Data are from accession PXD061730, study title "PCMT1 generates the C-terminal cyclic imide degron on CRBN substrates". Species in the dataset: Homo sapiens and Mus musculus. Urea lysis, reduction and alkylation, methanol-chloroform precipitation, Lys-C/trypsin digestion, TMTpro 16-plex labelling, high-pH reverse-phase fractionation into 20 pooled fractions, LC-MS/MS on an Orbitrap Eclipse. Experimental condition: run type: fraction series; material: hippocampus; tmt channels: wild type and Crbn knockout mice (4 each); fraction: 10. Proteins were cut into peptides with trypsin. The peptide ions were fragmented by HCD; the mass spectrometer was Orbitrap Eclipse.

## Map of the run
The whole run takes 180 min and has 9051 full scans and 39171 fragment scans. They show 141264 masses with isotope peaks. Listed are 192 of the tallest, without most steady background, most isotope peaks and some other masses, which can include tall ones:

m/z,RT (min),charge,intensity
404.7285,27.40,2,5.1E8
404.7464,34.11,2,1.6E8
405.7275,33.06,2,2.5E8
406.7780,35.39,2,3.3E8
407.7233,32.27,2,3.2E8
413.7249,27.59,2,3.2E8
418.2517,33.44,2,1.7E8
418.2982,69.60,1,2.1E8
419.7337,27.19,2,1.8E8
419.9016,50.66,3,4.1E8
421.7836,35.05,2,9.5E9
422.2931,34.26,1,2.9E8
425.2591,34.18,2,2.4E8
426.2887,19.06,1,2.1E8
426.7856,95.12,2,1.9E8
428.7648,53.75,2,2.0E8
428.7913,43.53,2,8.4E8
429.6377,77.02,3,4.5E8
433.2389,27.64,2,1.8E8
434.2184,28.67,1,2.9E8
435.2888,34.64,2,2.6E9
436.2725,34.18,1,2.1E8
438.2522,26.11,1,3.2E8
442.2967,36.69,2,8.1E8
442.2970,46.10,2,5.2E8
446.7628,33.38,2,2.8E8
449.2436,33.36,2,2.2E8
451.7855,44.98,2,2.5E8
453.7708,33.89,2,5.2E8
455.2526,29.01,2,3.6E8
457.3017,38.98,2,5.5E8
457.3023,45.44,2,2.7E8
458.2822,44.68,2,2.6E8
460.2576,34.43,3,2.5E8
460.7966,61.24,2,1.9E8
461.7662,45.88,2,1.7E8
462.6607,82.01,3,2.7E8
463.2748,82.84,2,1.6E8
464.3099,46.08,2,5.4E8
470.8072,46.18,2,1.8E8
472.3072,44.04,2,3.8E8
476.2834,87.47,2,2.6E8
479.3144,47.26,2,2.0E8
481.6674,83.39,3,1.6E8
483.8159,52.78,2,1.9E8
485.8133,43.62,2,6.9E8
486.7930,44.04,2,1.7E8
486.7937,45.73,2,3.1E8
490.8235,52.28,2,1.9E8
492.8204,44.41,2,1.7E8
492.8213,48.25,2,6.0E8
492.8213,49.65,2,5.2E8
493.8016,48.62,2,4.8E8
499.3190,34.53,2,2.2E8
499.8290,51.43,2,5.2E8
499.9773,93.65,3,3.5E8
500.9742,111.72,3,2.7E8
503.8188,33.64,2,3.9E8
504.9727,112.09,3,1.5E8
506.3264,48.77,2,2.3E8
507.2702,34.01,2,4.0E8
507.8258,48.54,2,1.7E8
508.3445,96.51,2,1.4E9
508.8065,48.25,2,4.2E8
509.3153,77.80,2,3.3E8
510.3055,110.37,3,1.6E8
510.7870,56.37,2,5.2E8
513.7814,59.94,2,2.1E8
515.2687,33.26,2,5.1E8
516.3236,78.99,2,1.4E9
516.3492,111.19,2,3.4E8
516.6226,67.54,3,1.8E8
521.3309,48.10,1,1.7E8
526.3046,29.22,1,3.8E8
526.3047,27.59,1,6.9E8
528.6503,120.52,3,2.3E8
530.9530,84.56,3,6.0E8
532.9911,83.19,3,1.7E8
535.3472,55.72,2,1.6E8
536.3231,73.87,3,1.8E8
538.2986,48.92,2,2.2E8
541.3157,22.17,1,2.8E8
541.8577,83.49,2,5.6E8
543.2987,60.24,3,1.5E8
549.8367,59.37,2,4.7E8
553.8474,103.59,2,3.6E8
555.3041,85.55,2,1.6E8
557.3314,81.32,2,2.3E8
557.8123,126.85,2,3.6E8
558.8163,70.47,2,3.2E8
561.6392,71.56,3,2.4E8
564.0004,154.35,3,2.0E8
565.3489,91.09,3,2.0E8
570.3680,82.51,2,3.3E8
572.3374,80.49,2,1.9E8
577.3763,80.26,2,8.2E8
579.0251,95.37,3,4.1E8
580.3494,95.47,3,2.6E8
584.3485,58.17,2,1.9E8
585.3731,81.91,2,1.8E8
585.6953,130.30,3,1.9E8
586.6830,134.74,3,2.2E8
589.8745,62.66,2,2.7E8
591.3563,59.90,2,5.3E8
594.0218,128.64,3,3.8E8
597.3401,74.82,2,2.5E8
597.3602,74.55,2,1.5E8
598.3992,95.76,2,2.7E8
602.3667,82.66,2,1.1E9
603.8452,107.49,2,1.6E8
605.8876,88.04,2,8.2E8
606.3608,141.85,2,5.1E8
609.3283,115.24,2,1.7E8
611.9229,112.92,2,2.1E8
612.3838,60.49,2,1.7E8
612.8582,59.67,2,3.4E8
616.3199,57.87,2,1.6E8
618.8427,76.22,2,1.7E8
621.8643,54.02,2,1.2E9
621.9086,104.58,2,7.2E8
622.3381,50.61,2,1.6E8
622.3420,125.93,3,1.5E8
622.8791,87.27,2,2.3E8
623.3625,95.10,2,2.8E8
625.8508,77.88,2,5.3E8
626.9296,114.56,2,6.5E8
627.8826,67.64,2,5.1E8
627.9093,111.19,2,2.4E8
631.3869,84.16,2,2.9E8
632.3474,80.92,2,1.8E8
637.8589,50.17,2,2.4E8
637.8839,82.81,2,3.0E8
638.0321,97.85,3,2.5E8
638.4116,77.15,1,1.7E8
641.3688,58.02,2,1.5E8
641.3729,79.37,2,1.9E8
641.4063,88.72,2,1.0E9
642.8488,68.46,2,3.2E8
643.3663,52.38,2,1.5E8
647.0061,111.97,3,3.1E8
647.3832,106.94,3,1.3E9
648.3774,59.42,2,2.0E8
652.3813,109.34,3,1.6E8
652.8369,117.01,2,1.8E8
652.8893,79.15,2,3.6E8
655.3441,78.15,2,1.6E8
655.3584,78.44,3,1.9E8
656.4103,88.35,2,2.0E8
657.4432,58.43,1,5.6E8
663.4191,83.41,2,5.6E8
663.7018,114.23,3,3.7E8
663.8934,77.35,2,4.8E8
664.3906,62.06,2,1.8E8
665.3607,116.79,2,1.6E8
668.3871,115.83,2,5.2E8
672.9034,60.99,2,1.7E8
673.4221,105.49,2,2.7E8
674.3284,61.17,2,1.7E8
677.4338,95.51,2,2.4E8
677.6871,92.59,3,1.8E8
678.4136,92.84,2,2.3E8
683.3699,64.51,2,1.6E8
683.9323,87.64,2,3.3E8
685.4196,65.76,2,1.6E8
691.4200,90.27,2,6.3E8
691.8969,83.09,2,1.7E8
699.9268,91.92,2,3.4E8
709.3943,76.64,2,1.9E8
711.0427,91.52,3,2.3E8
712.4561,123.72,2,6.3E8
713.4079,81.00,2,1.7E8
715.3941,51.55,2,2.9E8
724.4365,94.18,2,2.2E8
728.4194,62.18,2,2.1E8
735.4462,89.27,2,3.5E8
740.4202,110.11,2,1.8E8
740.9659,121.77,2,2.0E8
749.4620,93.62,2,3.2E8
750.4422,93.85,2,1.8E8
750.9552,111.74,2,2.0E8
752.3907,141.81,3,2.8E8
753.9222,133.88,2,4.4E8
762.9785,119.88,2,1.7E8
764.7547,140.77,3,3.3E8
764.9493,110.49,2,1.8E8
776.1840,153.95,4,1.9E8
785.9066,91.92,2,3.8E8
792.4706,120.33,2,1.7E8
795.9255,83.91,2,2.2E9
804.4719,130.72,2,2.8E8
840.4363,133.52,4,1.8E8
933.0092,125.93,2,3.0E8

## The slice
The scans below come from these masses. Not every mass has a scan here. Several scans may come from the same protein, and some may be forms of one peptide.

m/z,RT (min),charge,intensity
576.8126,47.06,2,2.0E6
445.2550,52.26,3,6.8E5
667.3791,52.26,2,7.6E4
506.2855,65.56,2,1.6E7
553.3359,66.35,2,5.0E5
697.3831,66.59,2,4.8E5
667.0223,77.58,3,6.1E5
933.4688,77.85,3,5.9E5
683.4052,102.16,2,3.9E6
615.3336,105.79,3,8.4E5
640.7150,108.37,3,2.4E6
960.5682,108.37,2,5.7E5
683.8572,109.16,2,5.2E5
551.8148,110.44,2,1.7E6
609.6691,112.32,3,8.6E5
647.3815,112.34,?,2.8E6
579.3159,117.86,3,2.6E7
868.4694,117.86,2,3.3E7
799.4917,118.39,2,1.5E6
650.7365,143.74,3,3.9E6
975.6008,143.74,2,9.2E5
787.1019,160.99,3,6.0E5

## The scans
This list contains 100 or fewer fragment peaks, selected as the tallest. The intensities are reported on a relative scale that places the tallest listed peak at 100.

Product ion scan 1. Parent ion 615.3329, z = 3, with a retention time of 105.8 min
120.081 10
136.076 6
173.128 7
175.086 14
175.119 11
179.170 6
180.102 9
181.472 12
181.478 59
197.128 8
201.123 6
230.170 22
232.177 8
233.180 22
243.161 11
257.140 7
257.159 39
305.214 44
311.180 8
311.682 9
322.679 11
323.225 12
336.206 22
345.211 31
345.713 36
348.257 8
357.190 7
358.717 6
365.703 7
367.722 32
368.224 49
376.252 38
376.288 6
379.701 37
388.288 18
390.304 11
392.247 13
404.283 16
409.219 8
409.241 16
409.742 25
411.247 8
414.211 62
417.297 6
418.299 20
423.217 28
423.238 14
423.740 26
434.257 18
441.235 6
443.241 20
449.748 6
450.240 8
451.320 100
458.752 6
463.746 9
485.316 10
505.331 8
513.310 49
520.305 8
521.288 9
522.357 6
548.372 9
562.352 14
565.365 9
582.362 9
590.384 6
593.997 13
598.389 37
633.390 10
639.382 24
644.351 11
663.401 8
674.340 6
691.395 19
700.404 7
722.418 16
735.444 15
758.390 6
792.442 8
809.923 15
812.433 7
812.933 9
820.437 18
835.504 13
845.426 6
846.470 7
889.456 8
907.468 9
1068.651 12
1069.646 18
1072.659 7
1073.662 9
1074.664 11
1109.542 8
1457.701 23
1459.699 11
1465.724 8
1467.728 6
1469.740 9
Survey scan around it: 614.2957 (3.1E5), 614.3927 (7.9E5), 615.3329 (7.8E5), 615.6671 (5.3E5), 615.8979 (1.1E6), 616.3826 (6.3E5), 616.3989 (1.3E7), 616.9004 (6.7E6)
Sequence: (+304.21)-AHMNSVLM(+15.99)GMK(+304.21) via the M+1 peak (0.99)
Peak identities:
mz,ion
257.159,b2^2+
305.214,tag ion
311.682,y3-NH3^2+
322.679,b3^2+
348.257,a1
376.252,b1
379.701,b4^2+
414.211,b5-H2O^2+
423.217,b5^2+
451.320,y1
463.746,b6-H2O^2+
485.316,a2
513.310,b2
582.362,y2
639.382,y3
644.351,b3
722.418,y4-CH4SO
758.390,b4
835.504,y5-CH4SO
845.426,b5

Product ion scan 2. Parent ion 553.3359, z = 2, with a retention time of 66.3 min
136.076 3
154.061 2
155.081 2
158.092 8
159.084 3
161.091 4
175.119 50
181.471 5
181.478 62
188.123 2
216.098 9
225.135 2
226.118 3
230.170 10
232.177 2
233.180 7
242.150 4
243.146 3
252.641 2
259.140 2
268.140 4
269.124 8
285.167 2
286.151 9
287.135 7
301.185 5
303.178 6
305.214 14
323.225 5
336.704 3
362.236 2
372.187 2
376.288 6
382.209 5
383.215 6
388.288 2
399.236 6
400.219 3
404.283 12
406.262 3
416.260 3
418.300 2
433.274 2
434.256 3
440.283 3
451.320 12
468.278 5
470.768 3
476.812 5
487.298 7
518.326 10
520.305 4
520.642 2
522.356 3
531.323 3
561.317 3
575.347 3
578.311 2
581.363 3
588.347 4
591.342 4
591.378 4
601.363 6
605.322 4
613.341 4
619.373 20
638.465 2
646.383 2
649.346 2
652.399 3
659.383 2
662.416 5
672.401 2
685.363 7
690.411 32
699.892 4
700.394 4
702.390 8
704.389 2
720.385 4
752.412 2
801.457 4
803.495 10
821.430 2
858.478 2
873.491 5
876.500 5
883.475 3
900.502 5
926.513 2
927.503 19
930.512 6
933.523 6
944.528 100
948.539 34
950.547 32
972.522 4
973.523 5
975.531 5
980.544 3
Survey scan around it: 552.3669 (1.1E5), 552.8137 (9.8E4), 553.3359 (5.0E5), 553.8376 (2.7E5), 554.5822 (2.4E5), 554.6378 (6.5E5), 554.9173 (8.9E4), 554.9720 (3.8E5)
Sequence: (+304.21)-VNTALQR (0.99)
Peak identities:
mz,ion
158.092,y1-NH3
175.119,y1
269.124,internal NTA-H2O
285.167,y2-H2O
286.151,y2-NH3
287.135,internal NTA
303.178,y2
305.214,tag ion
376.288,a1
399.236,y3-NH3
400.219,internal NTAL
404.283,b1
416.260,y3
487.298,y4
518.326,b2
588.347,y5
591.378,a3
601.363,b3-H2O
619.373,b3
662.416,a4
672.401,b4-H2O
685.363,y6-NH3
690.411,b4
702.390,y6
803.495,b5

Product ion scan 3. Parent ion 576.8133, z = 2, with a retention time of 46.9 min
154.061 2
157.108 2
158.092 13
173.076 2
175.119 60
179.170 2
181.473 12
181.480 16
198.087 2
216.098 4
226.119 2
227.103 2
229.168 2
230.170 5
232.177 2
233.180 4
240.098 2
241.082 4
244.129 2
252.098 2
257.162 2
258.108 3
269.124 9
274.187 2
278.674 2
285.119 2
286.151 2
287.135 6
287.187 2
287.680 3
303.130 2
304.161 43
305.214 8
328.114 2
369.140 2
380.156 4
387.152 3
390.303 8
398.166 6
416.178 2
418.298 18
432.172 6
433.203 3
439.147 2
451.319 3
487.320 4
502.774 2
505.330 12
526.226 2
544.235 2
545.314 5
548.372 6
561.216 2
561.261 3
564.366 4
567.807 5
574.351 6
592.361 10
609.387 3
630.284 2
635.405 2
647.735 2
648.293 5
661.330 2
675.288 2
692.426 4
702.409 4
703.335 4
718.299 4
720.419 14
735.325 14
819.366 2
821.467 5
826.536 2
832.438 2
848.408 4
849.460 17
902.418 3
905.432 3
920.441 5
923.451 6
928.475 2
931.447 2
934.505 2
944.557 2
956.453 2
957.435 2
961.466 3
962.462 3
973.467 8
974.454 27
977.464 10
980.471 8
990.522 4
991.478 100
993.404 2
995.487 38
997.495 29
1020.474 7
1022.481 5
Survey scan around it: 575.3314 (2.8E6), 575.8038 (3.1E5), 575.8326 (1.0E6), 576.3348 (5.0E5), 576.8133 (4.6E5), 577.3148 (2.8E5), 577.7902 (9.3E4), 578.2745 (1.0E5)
Sequence: (+304.21)-LSSQEER (0.99)
Peak identities:
mz,ion
157.108,y1-H2O
158.092,y1-NH3
175.119,y1
285.119,internal SSQ-H2O
286.151,y2-H2O
287.135,y2-NH3
303.130,internal SSQ
304.161,y2
305.214,tag ion
369.140,internal QEE-H2O
387.152,internal QEE
390.303,a1
416.178,y3-NH3
418.298,b1
432.172,internal SSQE
433.203,y3
487.320,b2-H2O
505.330,b2
544.235,y4-NH3
561.261,y4
564.366,a3
567.807,p-H2O^2+
574.351,b3-H2O
592.361,b3
630.284,y5-H2O
648.293,y5
692.426,a4
702.409,b4-H2O
718.299,y6-NH3
720.419,b4
735.325,y6
821.467,a5
832.438,b5-NH3
849.460,b5

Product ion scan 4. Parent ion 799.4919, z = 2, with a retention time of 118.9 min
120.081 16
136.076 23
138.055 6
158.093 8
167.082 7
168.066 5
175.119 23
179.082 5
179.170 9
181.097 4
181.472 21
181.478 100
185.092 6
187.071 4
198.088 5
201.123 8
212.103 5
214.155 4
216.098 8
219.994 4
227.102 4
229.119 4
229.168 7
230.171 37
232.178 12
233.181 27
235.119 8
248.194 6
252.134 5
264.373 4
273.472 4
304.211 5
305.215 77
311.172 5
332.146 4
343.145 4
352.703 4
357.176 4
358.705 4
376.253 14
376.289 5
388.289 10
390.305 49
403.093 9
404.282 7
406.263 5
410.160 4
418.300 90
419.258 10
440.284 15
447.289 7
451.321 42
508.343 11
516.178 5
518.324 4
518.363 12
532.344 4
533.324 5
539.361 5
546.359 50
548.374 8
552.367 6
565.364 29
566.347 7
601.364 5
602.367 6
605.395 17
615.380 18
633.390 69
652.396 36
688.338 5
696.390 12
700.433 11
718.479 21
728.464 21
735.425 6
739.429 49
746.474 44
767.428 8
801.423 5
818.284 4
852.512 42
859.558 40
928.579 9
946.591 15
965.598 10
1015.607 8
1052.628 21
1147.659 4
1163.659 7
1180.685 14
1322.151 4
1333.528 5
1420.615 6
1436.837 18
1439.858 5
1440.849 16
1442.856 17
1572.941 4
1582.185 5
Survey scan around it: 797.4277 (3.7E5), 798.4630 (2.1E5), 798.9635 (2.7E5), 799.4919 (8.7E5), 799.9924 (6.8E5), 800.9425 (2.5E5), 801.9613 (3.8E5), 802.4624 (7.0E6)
Sequence: (+304.21)-IQSILSSGGK(+304.21) (0.99)
Peak identities:
mz,ion
198.088,internal QS-H2O
201.123,internal SI
216.098,internal QS
305.215,tag ion
390.305,a1
418.300,b1
451.321,y1
508.343,y2
518.363,a2
546.359,b2
565.364,y3
605.395,a3
615.380,b3-H2O
633.390,b3
652.396,y4
718.479,a4
728.464,b4-H2O
739.429,y5
746.474,b4
852.512,y6
859.558,b5
928.579,b6-H2O
946.591,b6
965.598,y7
1015.607,b7-H2O
1052.628,y8
1147.659,b9
1163.659,y9-NH3
1180.685,y9

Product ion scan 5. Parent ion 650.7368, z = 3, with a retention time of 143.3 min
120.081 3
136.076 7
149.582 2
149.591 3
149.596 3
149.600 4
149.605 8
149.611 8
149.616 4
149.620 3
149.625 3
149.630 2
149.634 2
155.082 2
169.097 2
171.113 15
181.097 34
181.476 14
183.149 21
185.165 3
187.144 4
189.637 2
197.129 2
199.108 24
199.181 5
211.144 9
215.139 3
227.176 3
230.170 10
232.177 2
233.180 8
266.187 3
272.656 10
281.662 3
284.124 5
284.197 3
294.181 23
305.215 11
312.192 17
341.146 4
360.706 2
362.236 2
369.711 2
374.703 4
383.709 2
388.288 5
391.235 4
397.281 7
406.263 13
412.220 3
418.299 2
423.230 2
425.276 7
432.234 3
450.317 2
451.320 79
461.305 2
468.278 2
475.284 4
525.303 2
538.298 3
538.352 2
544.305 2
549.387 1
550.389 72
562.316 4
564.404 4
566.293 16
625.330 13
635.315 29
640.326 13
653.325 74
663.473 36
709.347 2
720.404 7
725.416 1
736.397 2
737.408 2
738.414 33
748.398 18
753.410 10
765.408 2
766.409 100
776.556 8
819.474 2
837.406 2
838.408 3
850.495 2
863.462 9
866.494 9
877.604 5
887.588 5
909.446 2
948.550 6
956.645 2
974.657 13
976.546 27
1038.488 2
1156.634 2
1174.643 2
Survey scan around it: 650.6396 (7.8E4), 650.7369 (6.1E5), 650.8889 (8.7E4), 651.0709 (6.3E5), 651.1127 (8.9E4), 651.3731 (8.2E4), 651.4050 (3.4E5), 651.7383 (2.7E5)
Sequence: (+304.21)-TC(+57.02)SIPIPTIIVK(+304.21) (0.99)
Peak identities:
mz,ion
171.113,internal PT-CO
181.097,internal PT-H2O
183.149,internal IP-CO
187.144,internal TI-CO
197.129,internal TI-H2O
199.108,internal PT
199.181,internal II-CO
211.144,internal IP
215.139,internal TI
227.176,internal II
294.181,internal IPT-H2O
305.215,tag ion
312.192,internal IPT
406.263,b1
425.276,internal IPTI
451.320,y1
538.298,a2
550.389,y2
566.293,b2
625.330,a3
635.315,b3-H2O
653.325,b3
663.473,y3
738.414,a4
748.398,b4-H2O
766.409,b4
776.556,y4
863.462,b5
877.604,y5
948.550,a6
956.645,y6-H2O
974.657,y6
976.546,b6
1156.634,b8-H2O
1174.643,b8

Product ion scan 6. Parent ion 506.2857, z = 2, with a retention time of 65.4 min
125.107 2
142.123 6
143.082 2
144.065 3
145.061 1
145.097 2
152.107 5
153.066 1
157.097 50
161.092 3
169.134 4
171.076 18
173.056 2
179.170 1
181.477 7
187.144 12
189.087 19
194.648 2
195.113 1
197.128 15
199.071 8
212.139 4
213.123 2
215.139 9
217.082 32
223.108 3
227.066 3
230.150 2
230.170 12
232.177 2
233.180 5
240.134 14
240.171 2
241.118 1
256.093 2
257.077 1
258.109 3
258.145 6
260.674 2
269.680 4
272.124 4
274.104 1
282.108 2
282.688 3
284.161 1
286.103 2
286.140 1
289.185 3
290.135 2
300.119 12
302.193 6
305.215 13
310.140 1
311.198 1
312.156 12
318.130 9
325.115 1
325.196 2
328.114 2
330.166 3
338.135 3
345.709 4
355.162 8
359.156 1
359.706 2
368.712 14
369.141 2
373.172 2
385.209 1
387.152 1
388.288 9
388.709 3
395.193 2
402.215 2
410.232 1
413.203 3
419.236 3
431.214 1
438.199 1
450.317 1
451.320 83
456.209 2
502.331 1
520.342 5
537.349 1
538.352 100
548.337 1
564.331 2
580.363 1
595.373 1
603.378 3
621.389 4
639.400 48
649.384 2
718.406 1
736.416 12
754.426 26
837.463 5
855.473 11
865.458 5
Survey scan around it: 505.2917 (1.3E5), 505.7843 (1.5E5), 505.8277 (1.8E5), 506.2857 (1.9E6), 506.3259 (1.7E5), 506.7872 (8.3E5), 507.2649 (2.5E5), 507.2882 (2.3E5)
Sequence: (+42.01)-TAASTSK(+304.21) (0.95)
Peak identities:
mz,ion
144.065,b1
258.145,a3
286.140,b3
305.215,tag ion
355.162,b4-H2O
373.172,b4
451.320,y1
456.209,b5-H2O
520.342,y2-H2O
538.352,y2
621.389,y3-H2O
639.400,y3

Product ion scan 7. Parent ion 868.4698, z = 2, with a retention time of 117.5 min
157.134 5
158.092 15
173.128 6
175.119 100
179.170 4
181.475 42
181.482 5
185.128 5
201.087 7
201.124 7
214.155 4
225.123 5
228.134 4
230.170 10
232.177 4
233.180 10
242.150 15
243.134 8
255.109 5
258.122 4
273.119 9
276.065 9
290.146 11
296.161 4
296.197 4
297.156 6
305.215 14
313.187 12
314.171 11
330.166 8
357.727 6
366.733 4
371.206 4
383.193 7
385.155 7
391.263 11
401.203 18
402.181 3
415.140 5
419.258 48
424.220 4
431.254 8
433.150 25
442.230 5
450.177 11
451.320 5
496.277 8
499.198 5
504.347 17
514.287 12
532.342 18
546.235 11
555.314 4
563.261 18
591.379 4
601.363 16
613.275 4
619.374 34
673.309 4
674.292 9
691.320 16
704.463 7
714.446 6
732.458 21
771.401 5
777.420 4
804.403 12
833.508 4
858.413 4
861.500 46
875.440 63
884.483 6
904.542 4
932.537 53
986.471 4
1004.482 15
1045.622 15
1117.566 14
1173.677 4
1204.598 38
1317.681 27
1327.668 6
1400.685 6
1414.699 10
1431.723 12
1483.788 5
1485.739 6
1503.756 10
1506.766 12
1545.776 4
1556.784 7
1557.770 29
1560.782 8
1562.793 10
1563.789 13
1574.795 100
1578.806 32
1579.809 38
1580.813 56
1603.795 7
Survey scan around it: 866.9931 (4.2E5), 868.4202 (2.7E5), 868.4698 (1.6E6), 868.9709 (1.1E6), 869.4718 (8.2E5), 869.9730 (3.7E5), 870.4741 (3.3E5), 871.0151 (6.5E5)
Sequence: (+304.21)-NLSLEAIQLC(+57.02)DR (0.99)
Peak identities:
mz,ion
157.134,internal AI-CO
158.092,y1-NH3
173.128,internal LS-CO
175.119,y1
185.128,internal AI
201.087,internal EA
201.124,internal LS
214.155,internal IQ-CO
225.123,internal LE-H2O
242.150,internal IQ
243.134,internal LE
273.119,y2-NH3
276.065,internal C(+57.02)D
290.146,y2
296.161,internal LEA-H2O
305.215,tag ion
313.187,internal AIQ
314.171,internal LEA
330.166,internal SLE
391.263,a1
401.203,internal SLEA
402.181,internal QLC(+57.02)
419.258,b1
433.150,y3-NH3
442.230,internal EAIQ
450.177,y3
504.347,a2
532.342,b2
546.235,y4-NH3
563.261,y4
591.379,a3
601.363,b3-H2O
619.374,b3
673.309,y5-H2O
674.292,y5-NH3
691.320,y5
704.463,a4
714.446,b4-H2O
732.458,b4
804.403,y6
833.508,a5
858.413,y7-NH3
861.500,b5
875.440,y7
904.542,a6
932.537,b6
986.471,y8-H2O
1004.482,y8
1045.622,b7
1117.566,y9
1173.677,b8
1204.598,y10
1317.681,y11

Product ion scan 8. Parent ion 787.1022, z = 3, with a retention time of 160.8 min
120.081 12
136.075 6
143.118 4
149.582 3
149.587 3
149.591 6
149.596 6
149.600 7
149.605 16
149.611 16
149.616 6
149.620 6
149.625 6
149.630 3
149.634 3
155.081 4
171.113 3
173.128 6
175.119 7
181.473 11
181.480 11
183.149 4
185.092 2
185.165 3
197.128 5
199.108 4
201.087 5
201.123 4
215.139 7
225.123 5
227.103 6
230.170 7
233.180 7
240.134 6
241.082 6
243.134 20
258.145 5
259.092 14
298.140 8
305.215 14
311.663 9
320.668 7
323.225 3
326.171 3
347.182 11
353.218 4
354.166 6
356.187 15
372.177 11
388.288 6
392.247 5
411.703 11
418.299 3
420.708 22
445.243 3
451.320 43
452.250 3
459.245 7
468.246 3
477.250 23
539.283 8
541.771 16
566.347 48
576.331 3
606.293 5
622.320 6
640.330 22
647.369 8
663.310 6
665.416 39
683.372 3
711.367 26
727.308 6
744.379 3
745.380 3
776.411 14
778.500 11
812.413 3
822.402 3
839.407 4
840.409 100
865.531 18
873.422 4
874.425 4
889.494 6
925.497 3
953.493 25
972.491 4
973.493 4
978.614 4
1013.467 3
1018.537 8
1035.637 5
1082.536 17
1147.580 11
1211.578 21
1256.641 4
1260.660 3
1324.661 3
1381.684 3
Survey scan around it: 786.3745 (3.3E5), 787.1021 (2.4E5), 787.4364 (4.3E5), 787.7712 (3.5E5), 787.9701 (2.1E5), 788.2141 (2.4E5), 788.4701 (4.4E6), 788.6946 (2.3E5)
Sequence: (+304.21)-SM(+15.99)TAELEELGLSLVDK(+304.21) (0.99)
Peak identities:
mz,ion
143.118,internal LG-CO
171.113,internal LG
173.128,internal LS-CO
201.087,internal AE
201.123,internal LS
215.139,internal EL-CO
225.123,internal EL-H2O
240.134,internal GLS-H2O
241.082,internal EE-H2O
243.134,internal EL
258.145,internal GLS
259.092,internal EE
305.215,tag ion
354.166,internal ELE-H2O
372.177,internal ELE
392.247,b1
451.320,y1
539.283,b2
566.347,y2
576.331,b3-CH4SO
622.320,b3-H2O
640.330,b3
647.369,b4-CH4SO
665.416,y3
683.372,a4
711.367,b4
776.411,b5-CH4SO
778.500,y4
812.413,a5
822.402,b5-H2O
840.409,b5
865.531,y5
889.494,b6-CH4SO
925.497,a6
953.493,b6
978.614,y6
1018.537,b7-CH4SO
1035.637,y7
1082.536,b7
1147.580,b8-CH4SO
1211.578,b8
1260.660,b9-CH4SO
1324.661,b9
1381.684,b10

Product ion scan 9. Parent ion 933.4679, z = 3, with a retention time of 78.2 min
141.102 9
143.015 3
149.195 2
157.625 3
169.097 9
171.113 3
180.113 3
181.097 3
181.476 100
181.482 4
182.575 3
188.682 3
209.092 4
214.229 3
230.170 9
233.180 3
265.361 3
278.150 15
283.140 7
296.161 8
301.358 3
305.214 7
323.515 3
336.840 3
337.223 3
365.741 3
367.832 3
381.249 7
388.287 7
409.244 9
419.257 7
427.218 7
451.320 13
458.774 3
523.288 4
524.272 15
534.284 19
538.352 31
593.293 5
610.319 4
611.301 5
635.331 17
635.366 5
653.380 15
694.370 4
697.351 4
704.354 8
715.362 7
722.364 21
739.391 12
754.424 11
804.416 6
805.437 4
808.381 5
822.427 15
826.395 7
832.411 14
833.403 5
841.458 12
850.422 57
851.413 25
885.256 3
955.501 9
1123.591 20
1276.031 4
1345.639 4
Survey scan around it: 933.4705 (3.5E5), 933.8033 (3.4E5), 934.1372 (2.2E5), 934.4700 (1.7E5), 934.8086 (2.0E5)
Sequence: (+304.21)-NDTSQPPTLN(+0.98)SSQPANSTDSK(+304.21) (0.75); (+304.21)-NDTSQPPTLNSSQ(+0.98)PANSTDSK(+304.21) (0.15)
Peak identities (best match):
mz,ion
141.102,internal PA-CO
169.097,internal PA
278.150,internal PPT-H2O
283.140,internal PAN
296.161,internal PPT
305.214,tag ion
409.244,internal PPTL
419.257,b1
427.218,internal PTLN(+0.98)
451.320,y1
524.272,internal PPTLN(+0.98)
534.284,b2
538.352,y2
611.301,internal PPTLN(+0.98)S
635.331,b3
635.366,y3-H2O
653.380,y3
694.370,a4
704.354,b4-H2O
722.364,b4
754.424,y4
822.427,a5
832.411,b5-H2O
833.403,b5-NH3
841.458,y5
850.422,b5
955.501,y6
1123.591,y8

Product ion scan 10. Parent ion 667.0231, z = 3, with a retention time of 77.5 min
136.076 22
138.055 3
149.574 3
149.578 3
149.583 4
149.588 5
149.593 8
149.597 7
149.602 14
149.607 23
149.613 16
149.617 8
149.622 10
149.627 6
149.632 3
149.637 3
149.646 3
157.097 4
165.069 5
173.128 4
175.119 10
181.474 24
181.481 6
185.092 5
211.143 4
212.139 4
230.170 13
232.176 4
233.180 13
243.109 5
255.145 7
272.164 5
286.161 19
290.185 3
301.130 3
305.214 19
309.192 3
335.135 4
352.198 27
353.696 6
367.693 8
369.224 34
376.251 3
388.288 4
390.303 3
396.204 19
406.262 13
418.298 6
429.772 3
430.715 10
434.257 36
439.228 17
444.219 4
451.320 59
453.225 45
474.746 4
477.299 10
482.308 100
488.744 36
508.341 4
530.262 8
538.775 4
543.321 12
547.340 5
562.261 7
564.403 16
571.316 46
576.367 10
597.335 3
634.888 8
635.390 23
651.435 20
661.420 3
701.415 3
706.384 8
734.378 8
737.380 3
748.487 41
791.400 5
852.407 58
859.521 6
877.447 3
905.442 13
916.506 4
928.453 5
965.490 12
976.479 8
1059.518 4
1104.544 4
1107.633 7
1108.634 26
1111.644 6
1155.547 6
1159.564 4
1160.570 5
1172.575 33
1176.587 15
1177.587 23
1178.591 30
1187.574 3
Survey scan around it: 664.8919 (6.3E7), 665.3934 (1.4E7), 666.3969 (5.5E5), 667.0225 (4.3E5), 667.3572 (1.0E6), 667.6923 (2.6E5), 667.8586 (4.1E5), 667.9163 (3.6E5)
Sequence: (+304.21)-EHYGNAM(+15.99)QPSIK(+304.21) (0.99)
Peak identities:
mz,ion
136.076,Imm-Y
243.109,internal GNA
286.161,b2^2+
305.214,tag ion
335.135,internal YGN
367.693,b3^2+
396.204,b4^2+
406.262,a1
429.772,y5-H2O^2+
434.257,b1
444.219,b5-H2O^2+
451.320,y1
453.225,b5^2+
488.744,b6^2+
543.321,a2
562.261,b7^2+
564.403,y2
571.316,b2
651.435,y3
706.384,a3
734.378,b3
748.487,y4
791.400,b4
859.521,y5-NH3
877.447,a5
905.442,b5
976.479,b6
1059.518,b7-CH4SO
1187.574,b8-CH4SO

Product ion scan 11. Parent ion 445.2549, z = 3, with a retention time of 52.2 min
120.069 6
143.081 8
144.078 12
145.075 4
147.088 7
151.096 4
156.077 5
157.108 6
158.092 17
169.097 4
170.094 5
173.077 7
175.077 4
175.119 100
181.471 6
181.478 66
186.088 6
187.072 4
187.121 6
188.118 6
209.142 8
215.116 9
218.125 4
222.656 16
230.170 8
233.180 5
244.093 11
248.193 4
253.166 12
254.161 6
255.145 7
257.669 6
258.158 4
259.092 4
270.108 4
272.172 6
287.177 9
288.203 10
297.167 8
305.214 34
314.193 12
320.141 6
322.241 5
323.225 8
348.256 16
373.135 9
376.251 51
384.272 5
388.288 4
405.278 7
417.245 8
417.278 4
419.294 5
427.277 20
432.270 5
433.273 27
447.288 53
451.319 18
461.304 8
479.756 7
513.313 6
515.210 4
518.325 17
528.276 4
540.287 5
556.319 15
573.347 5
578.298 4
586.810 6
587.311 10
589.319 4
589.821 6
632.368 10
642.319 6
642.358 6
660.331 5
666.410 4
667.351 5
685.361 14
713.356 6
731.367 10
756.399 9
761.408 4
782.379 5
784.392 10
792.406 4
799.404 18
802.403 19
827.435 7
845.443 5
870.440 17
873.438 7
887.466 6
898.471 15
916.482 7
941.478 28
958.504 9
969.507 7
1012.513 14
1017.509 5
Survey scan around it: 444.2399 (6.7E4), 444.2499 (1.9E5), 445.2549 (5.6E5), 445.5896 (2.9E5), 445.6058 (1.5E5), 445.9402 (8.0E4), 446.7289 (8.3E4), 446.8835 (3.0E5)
Sequence: (+304.21)-AAANEELRR (0.99)
Peak identities:
mz,ion
143.081,internal AA
157.108,y1-H2O
158.092,y1-NH3
175.119,y1
186.088,internal AN
222.656,y3^2+
244.093,internal NE
259.092,internal EE
287.177,y4^2+
305.214,tag ion
314.193,y2-NH3
348.256,a1
373.135,internal NEE
376.251,b1
419.294,a2
427.277,y3-NH3
447.288,b2
479.756,y8^2+
518.325,b3
528.276,internal EELR
556.319,y4-NH3
573.347,y4
632.368,b4
685.361,y5-NH3
761.408,b5
799.404,y6-NH3
870.440,y7-NH3
887.466,y7
941.478,y8-NH3
958.504,y8

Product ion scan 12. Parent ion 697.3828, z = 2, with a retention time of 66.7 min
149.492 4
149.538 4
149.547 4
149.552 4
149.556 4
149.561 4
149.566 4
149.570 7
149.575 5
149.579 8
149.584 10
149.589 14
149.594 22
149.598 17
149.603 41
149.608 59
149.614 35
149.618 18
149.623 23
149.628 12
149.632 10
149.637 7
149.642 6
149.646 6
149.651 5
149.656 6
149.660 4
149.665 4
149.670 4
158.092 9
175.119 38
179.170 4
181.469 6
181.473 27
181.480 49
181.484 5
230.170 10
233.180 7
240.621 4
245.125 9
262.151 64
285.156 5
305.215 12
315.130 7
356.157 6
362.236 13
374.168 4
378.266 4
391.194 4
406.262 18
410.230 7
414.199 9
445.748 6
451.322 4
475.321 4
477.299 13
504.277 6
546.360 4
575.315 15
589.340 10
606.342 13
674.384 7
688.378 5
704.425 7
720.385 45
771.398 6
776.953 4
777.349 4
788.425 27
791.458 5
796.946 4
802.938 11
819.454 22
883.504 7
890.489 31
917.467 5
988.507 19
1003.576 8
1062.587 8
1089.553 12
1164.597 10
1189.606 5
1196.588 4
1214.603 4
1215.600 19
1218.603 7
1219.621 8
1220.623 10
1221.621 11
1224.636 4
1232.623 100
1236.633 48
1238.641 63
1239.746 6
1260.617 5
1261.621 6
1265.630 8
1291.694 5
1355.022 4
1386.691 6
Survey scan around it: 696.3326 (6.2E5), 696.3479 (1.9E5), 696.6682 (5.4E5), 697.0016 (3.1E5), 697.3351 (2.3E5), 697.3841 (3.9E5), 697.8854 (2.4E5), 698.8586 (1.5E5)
Sequence: (+304.21)-TAENVAIESR (0.99)
Peak identities:
mz,ion
158.092,y1-NH3
175.119,y1
245.125,y2-NH3
262.151,y2
285.156,internal NVA
305.215,tag ion
315.130,internal AEN
374.168,y3-NH3
378.266,a1
391.194,y3
406.262,b1
414.199,internal AENV
477.299,b2
504.277,y4
575.315,y5
606.342,b3
674.384,y6
688.378,p-H2O^2+
720.385,b4
771.398,y7-NH3
788.425,y7
791.458,a5
819.454,b5
890.489,b6
917.467,y8
988.507,y9
1003.576,b7

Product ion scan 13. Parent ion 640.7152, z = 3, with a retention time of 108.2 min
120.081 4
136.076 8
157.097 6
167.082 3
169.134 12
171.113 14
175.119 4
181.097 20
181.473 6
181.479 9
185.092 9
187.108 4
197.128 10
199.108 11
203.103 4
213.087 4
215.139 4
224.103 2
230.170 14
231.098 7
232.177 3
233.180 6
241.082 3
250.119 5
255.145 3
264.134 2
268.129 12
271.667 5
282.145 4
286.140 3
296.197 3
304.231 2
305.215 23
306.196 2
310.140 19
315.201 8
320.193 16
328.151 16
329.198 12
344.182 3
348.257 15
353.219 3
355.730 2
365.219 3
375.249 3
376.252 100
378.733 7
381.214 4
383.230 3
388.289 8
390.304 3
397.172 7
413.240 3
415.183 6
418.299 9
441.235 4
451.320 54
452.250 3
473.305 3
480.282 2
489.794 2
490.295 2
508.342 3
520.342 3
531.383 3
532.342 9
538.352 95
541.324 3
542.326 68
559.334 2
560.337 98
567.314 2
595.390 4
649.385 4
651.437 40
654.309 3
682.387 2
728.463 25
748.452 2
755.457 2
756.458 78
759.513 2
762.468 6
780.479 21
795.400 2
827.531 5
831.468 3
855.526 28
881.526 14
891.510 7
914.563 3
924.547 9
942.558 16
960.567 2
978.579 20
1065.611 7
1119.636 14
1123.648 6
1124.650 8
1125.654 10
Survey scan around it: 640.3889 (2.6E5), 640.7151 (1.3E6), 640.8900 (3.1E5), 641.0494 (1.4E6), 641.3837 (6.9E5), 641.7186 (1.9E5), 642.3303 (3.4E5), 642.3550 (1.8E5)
Sequence: (+304.21)-APSPVVSPTELSK(+304.21) (0.99)
Peak identities:
mz,ion
157.097,internal PS-CO
167.082,internal PS-H2O
169.134,internal PV-CO
171.113,internal PT-CO
181.097,internal PT-H2O
185.092,internal PS
187.108,internal VS
197.128,internal PV
199.108,internal PT
203.103,internal TE-CO
213.087,internal TE-H2O
231.098,internal TE
264.134,internal PSP-H2O
268.129,internal SPT-H2O
282.145,internal PSP
286.140,internal SPT
296.197,internal PVV
305.215,tag ion
310.140,internal PTE-H2O
328.151,internal PTE
344.182,internal TEL
348.257,a1
376.252,b1
381.214,internal PSPV
383.230,internal SPVV
415.183,internal SPTE
441.235,internal PTEL
451.320,y1
473.305,b2
480.282,internal PSPVV
489.794,y6^2+
490.295,y6^2+ iso1
520.342,y2-H2O
532.342,a3
538.352,y2
542.326,b3-H2O
560.337,b3
567.314,internal PSPVVS
651.437,y3
728.463,a5
756.458,b5
762.468,y4-H2O
780.479,y4
827.531,a6
855.526,b6
881.526,y5
914.563,a7
924.547,b7-H2O
942.558,b7
960.567,y6-H2O
978.579,y6
1065.611,y7

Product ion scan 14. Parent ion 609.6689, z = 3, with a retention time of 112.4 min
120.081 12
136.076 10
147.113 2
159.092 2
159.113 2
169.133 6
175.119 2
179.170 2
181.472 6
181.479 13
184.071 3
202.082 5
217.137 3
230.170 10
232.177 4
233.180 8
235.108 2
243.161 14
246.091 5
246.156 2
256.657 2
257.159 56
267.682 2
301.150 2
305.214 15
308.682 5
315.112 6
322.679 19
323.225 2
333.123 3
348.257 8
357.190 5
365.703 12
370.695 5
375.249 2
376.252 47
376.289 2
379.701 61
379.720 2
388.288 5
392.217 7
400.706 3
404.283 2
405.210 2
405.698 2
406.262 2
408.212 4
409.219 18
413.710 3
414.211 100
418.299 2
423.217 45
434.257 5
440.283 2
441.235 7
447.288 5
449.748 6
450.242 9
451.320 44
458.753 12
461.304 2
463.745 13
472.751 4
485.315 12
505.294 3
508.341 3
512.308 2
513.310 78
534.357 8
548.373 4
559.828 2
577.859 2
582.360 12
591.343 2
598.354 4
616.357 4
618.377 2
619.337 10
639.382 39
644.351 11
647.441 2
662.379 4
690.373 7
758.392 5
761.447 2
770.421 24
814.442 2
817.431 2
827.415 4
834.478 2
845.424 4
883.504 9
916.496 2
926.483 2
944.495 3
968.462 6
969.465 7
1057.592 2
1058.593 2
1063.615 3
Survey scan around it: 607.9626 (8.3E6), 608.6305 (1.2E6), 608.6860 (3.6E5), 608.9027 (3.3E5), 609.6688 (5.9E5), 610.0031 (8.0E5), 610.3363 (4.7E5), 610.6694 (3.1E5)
Sequence: (+304.21)-AHMNSVLMGMK(+304.21) (0.99)
Peak identities:
mz,ion
184.071,internal NS-H2O
202.082,internal NS
246.091,internal MN
257.159,b2^2+
301.150,internal NSV
305.214,tag ion
315.112,internal MNS-H2O
322.679,b3^2+
333.123,internal MNS
348.257,a1
370.695,b4-H2O^2+
376.252,b1
379.701,b4^2+
414.211,b5-H2O^2+
423.217,b5^2+
451.320,y1
463.745,b6-H2O^2+
472.751,b6^2+
485.315,a2
513.310,b2
582.360,y2
616.357,a3
639.382,y3
644.351,b3
758.392,b4
770.421,y4
817.431,a5
827.415,b5-H2O
845.424,b5
883.504,y5
916.496,a6
926.483,b6-H2O
944.495,b6

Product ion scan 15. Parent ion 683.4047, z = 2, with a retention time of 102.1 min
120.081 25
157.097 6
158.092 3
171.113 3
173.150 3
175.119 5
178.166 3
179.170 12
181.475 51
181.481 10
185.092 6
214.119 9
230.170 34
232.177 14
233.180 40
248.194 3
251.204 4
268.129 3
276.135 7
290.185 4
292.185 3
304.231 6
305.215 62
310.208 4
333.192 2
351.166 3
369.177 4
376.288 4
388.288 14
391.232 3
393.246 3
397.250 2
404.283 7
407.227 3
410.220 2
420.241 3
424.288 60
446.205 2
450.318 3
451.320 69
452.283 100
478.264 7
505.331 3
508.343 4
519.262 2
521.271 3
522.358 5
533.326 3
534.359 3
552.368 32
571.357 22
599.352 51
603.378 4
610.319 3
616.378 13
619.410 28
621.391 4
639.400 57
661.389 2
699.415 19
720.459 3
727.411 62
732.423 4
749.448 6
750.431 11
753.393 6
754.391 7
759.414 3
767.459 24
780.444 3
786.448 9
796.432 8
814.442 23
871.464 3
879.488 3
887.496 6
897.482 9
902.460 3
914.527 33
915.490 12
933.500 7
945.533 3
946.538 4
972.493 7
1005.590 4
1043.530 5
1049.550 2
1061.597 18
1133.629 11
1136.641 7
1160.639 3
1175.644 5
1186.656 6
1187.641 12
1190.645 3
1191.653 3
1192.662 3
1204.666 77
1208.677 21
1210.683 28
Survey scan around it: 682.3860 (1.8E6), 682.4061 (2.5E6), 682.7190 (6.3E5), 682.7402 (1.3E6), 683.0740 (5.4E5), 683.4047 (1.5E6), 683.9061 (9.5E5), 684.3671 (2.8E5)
Sequence: unassigned

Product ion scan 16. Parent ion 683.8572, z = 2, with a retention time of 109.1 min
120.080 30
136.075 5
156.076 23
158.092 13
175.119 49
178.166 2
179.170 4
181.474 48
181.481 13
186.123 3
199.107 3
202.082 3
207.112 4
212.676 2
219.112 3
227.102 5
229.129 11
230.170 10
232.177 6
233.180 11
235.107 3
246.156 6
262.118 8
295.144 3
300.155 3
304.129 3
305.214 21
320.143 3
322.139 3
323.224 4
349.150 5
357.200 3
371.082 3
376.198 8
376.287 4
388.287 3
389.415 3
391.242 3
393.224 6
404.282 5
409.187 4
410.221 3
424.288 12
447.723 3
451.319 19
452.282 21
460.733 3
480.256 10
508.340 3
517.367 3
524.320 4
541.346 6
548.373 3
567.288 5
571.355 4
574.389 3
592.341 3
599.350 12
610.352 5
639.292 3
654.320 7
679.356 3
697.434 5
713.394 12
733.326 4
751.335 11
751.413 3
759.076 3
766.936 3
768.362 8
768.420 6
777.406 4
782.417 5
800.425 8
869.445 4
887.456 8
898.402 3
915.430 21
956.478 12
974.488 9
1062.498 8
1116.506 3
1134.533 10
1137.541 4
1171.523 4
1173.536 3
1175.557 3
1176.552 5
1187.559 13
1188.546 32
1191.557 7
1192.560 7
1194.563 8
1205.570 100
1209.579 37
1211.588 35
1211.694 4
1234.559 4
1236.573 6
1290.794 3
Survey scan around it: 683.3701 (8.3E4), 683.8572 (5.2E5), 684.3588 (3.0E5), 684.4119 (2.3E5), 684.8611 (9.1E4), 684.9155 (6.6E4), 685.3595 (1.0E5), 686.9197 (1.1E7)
Sequence: (+304.21)-FFNSSSFAR (0.99)
Peak identities:
mz,ion
120.080,Imm-F
158.092,y1-NH3
175.119,y1
229.129,y2-NH3
246.156,y2
304.129,internal SSF-H2O
305.214,tag ion
322.139,internal SSF
349.150,internal FNS
376.198,y3-NH3
393.224,y3
424.288,a1
452.282,b1
480.256,y4
567.288,y5
571.355,a2
599.350,b2
654.320,y6
713.394,b3
751.335,y7-NH3
768.362,y7
782.417,b4-H2O
800.425,b4
869.445,b5-H2O
887.456,b5
898.402,y8-NH3
915.430,y8
956.478,b6-H2O
974.488,b6
1175.557,b8-NH3

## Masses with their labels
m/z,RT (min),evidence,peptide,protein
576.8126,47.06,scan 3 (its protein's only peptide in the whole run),(+304.21)-LSSQEER,Tprkb (rests on one peptide)
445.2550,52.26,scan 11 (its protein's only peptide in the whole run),(+304.21)-AAANEELRR,Ccdc92b (rests on one peptide)
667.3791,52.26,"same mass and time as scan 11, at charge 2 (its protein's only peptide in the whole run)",(+304.21)-AAANEELRR,Ccdc92b (rests on one peptide)
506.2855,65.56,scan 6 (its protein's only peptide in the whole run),(+42.01)-TAASTSK(+304.21),Slc38a10 (rests on one peptide)
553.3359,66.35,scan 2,(+304.21)-VNTALQR,Itprid2
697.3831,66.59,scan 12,(+304.21)-TAENVAIESR,Shank2
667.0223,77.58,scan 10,(+304.21)-EHYGNAM(+15.99)QPSIK(+304.21),Phyhipl
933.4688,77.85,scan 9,(+304.21)-NDTSQPPTLN(+0.98)SSQPANSTDSK(+304.21) (uncertain),Shank2
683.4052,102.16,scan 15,unknown,-
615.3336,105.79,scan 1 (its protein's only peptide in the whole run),(+304.21)-AHMNSVLM(+15.99)GMK(+304.21) via the M+1 peak,Chmp3 (rests on one peptide)
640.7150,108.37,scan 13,(+304.21)-APSPVVSPTELSK(+304.21),Shank2
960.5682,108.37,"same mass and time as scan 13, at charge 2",(+304.21)-APSPVVSPTELSK(+304.21),Shank2
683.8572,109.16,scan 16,(+304.21)-FFNSSSFAR,Itprid2
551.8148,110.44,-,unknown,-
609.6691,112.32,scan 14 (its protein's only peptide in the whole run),(+304.21)-AHMNSVLMGMK(+304.21),Chmp3 (rests on one peptide)
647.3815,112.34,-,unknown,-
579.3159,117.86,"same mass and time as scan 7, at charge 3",(+304.21)-NLSLEAIQLC(+57.02)DR,Phyhipl
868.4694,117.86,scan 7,(+304.21)-NLSLEAIQLC(+57.02)DR,Phyhipl
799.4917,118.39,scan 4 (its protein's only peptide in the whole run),(+304.21)-IQSILSSGGK(+304.21),Gm2a (rests on one peptide)
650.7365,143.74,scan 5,(+304.21)-TC(+57.02)SIPIPTIIVK(+304.21),Shank2
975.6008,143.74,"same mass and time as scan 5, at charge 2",(+304.21)-TC(+57.02)SIPIPTIIVK(+304.21),Shank2
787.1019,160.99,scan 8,(+304.21)-SM(+15.99)TAELEELGLSLVDK(+304.21),Shank2

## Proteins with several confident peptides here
- Scans 2 and 16: 2 peptides of Protein ITPRID2 (Itprid2, Q922B9). These scans cover residues 202-210 and 690-696 of its 1252 residues.
- Scans 5, 8, 9, 12 and 13: 5 peptides of SH3 and multiple ankyrin repeat domains protein 2 (Shank2, Q80Z38). These scans cover residues 372-387, 409-418, 652-663, 1068-1088 and 1332-1344 of its 1476 residues.
- Scans 7 and 10: 2 peptides of Phytanoyl-CoA hydroxylase-interacting protein-like (Phyhipl, Q8BGT8). These scans cover residues 22-33 and 199-210 of its 375 residues.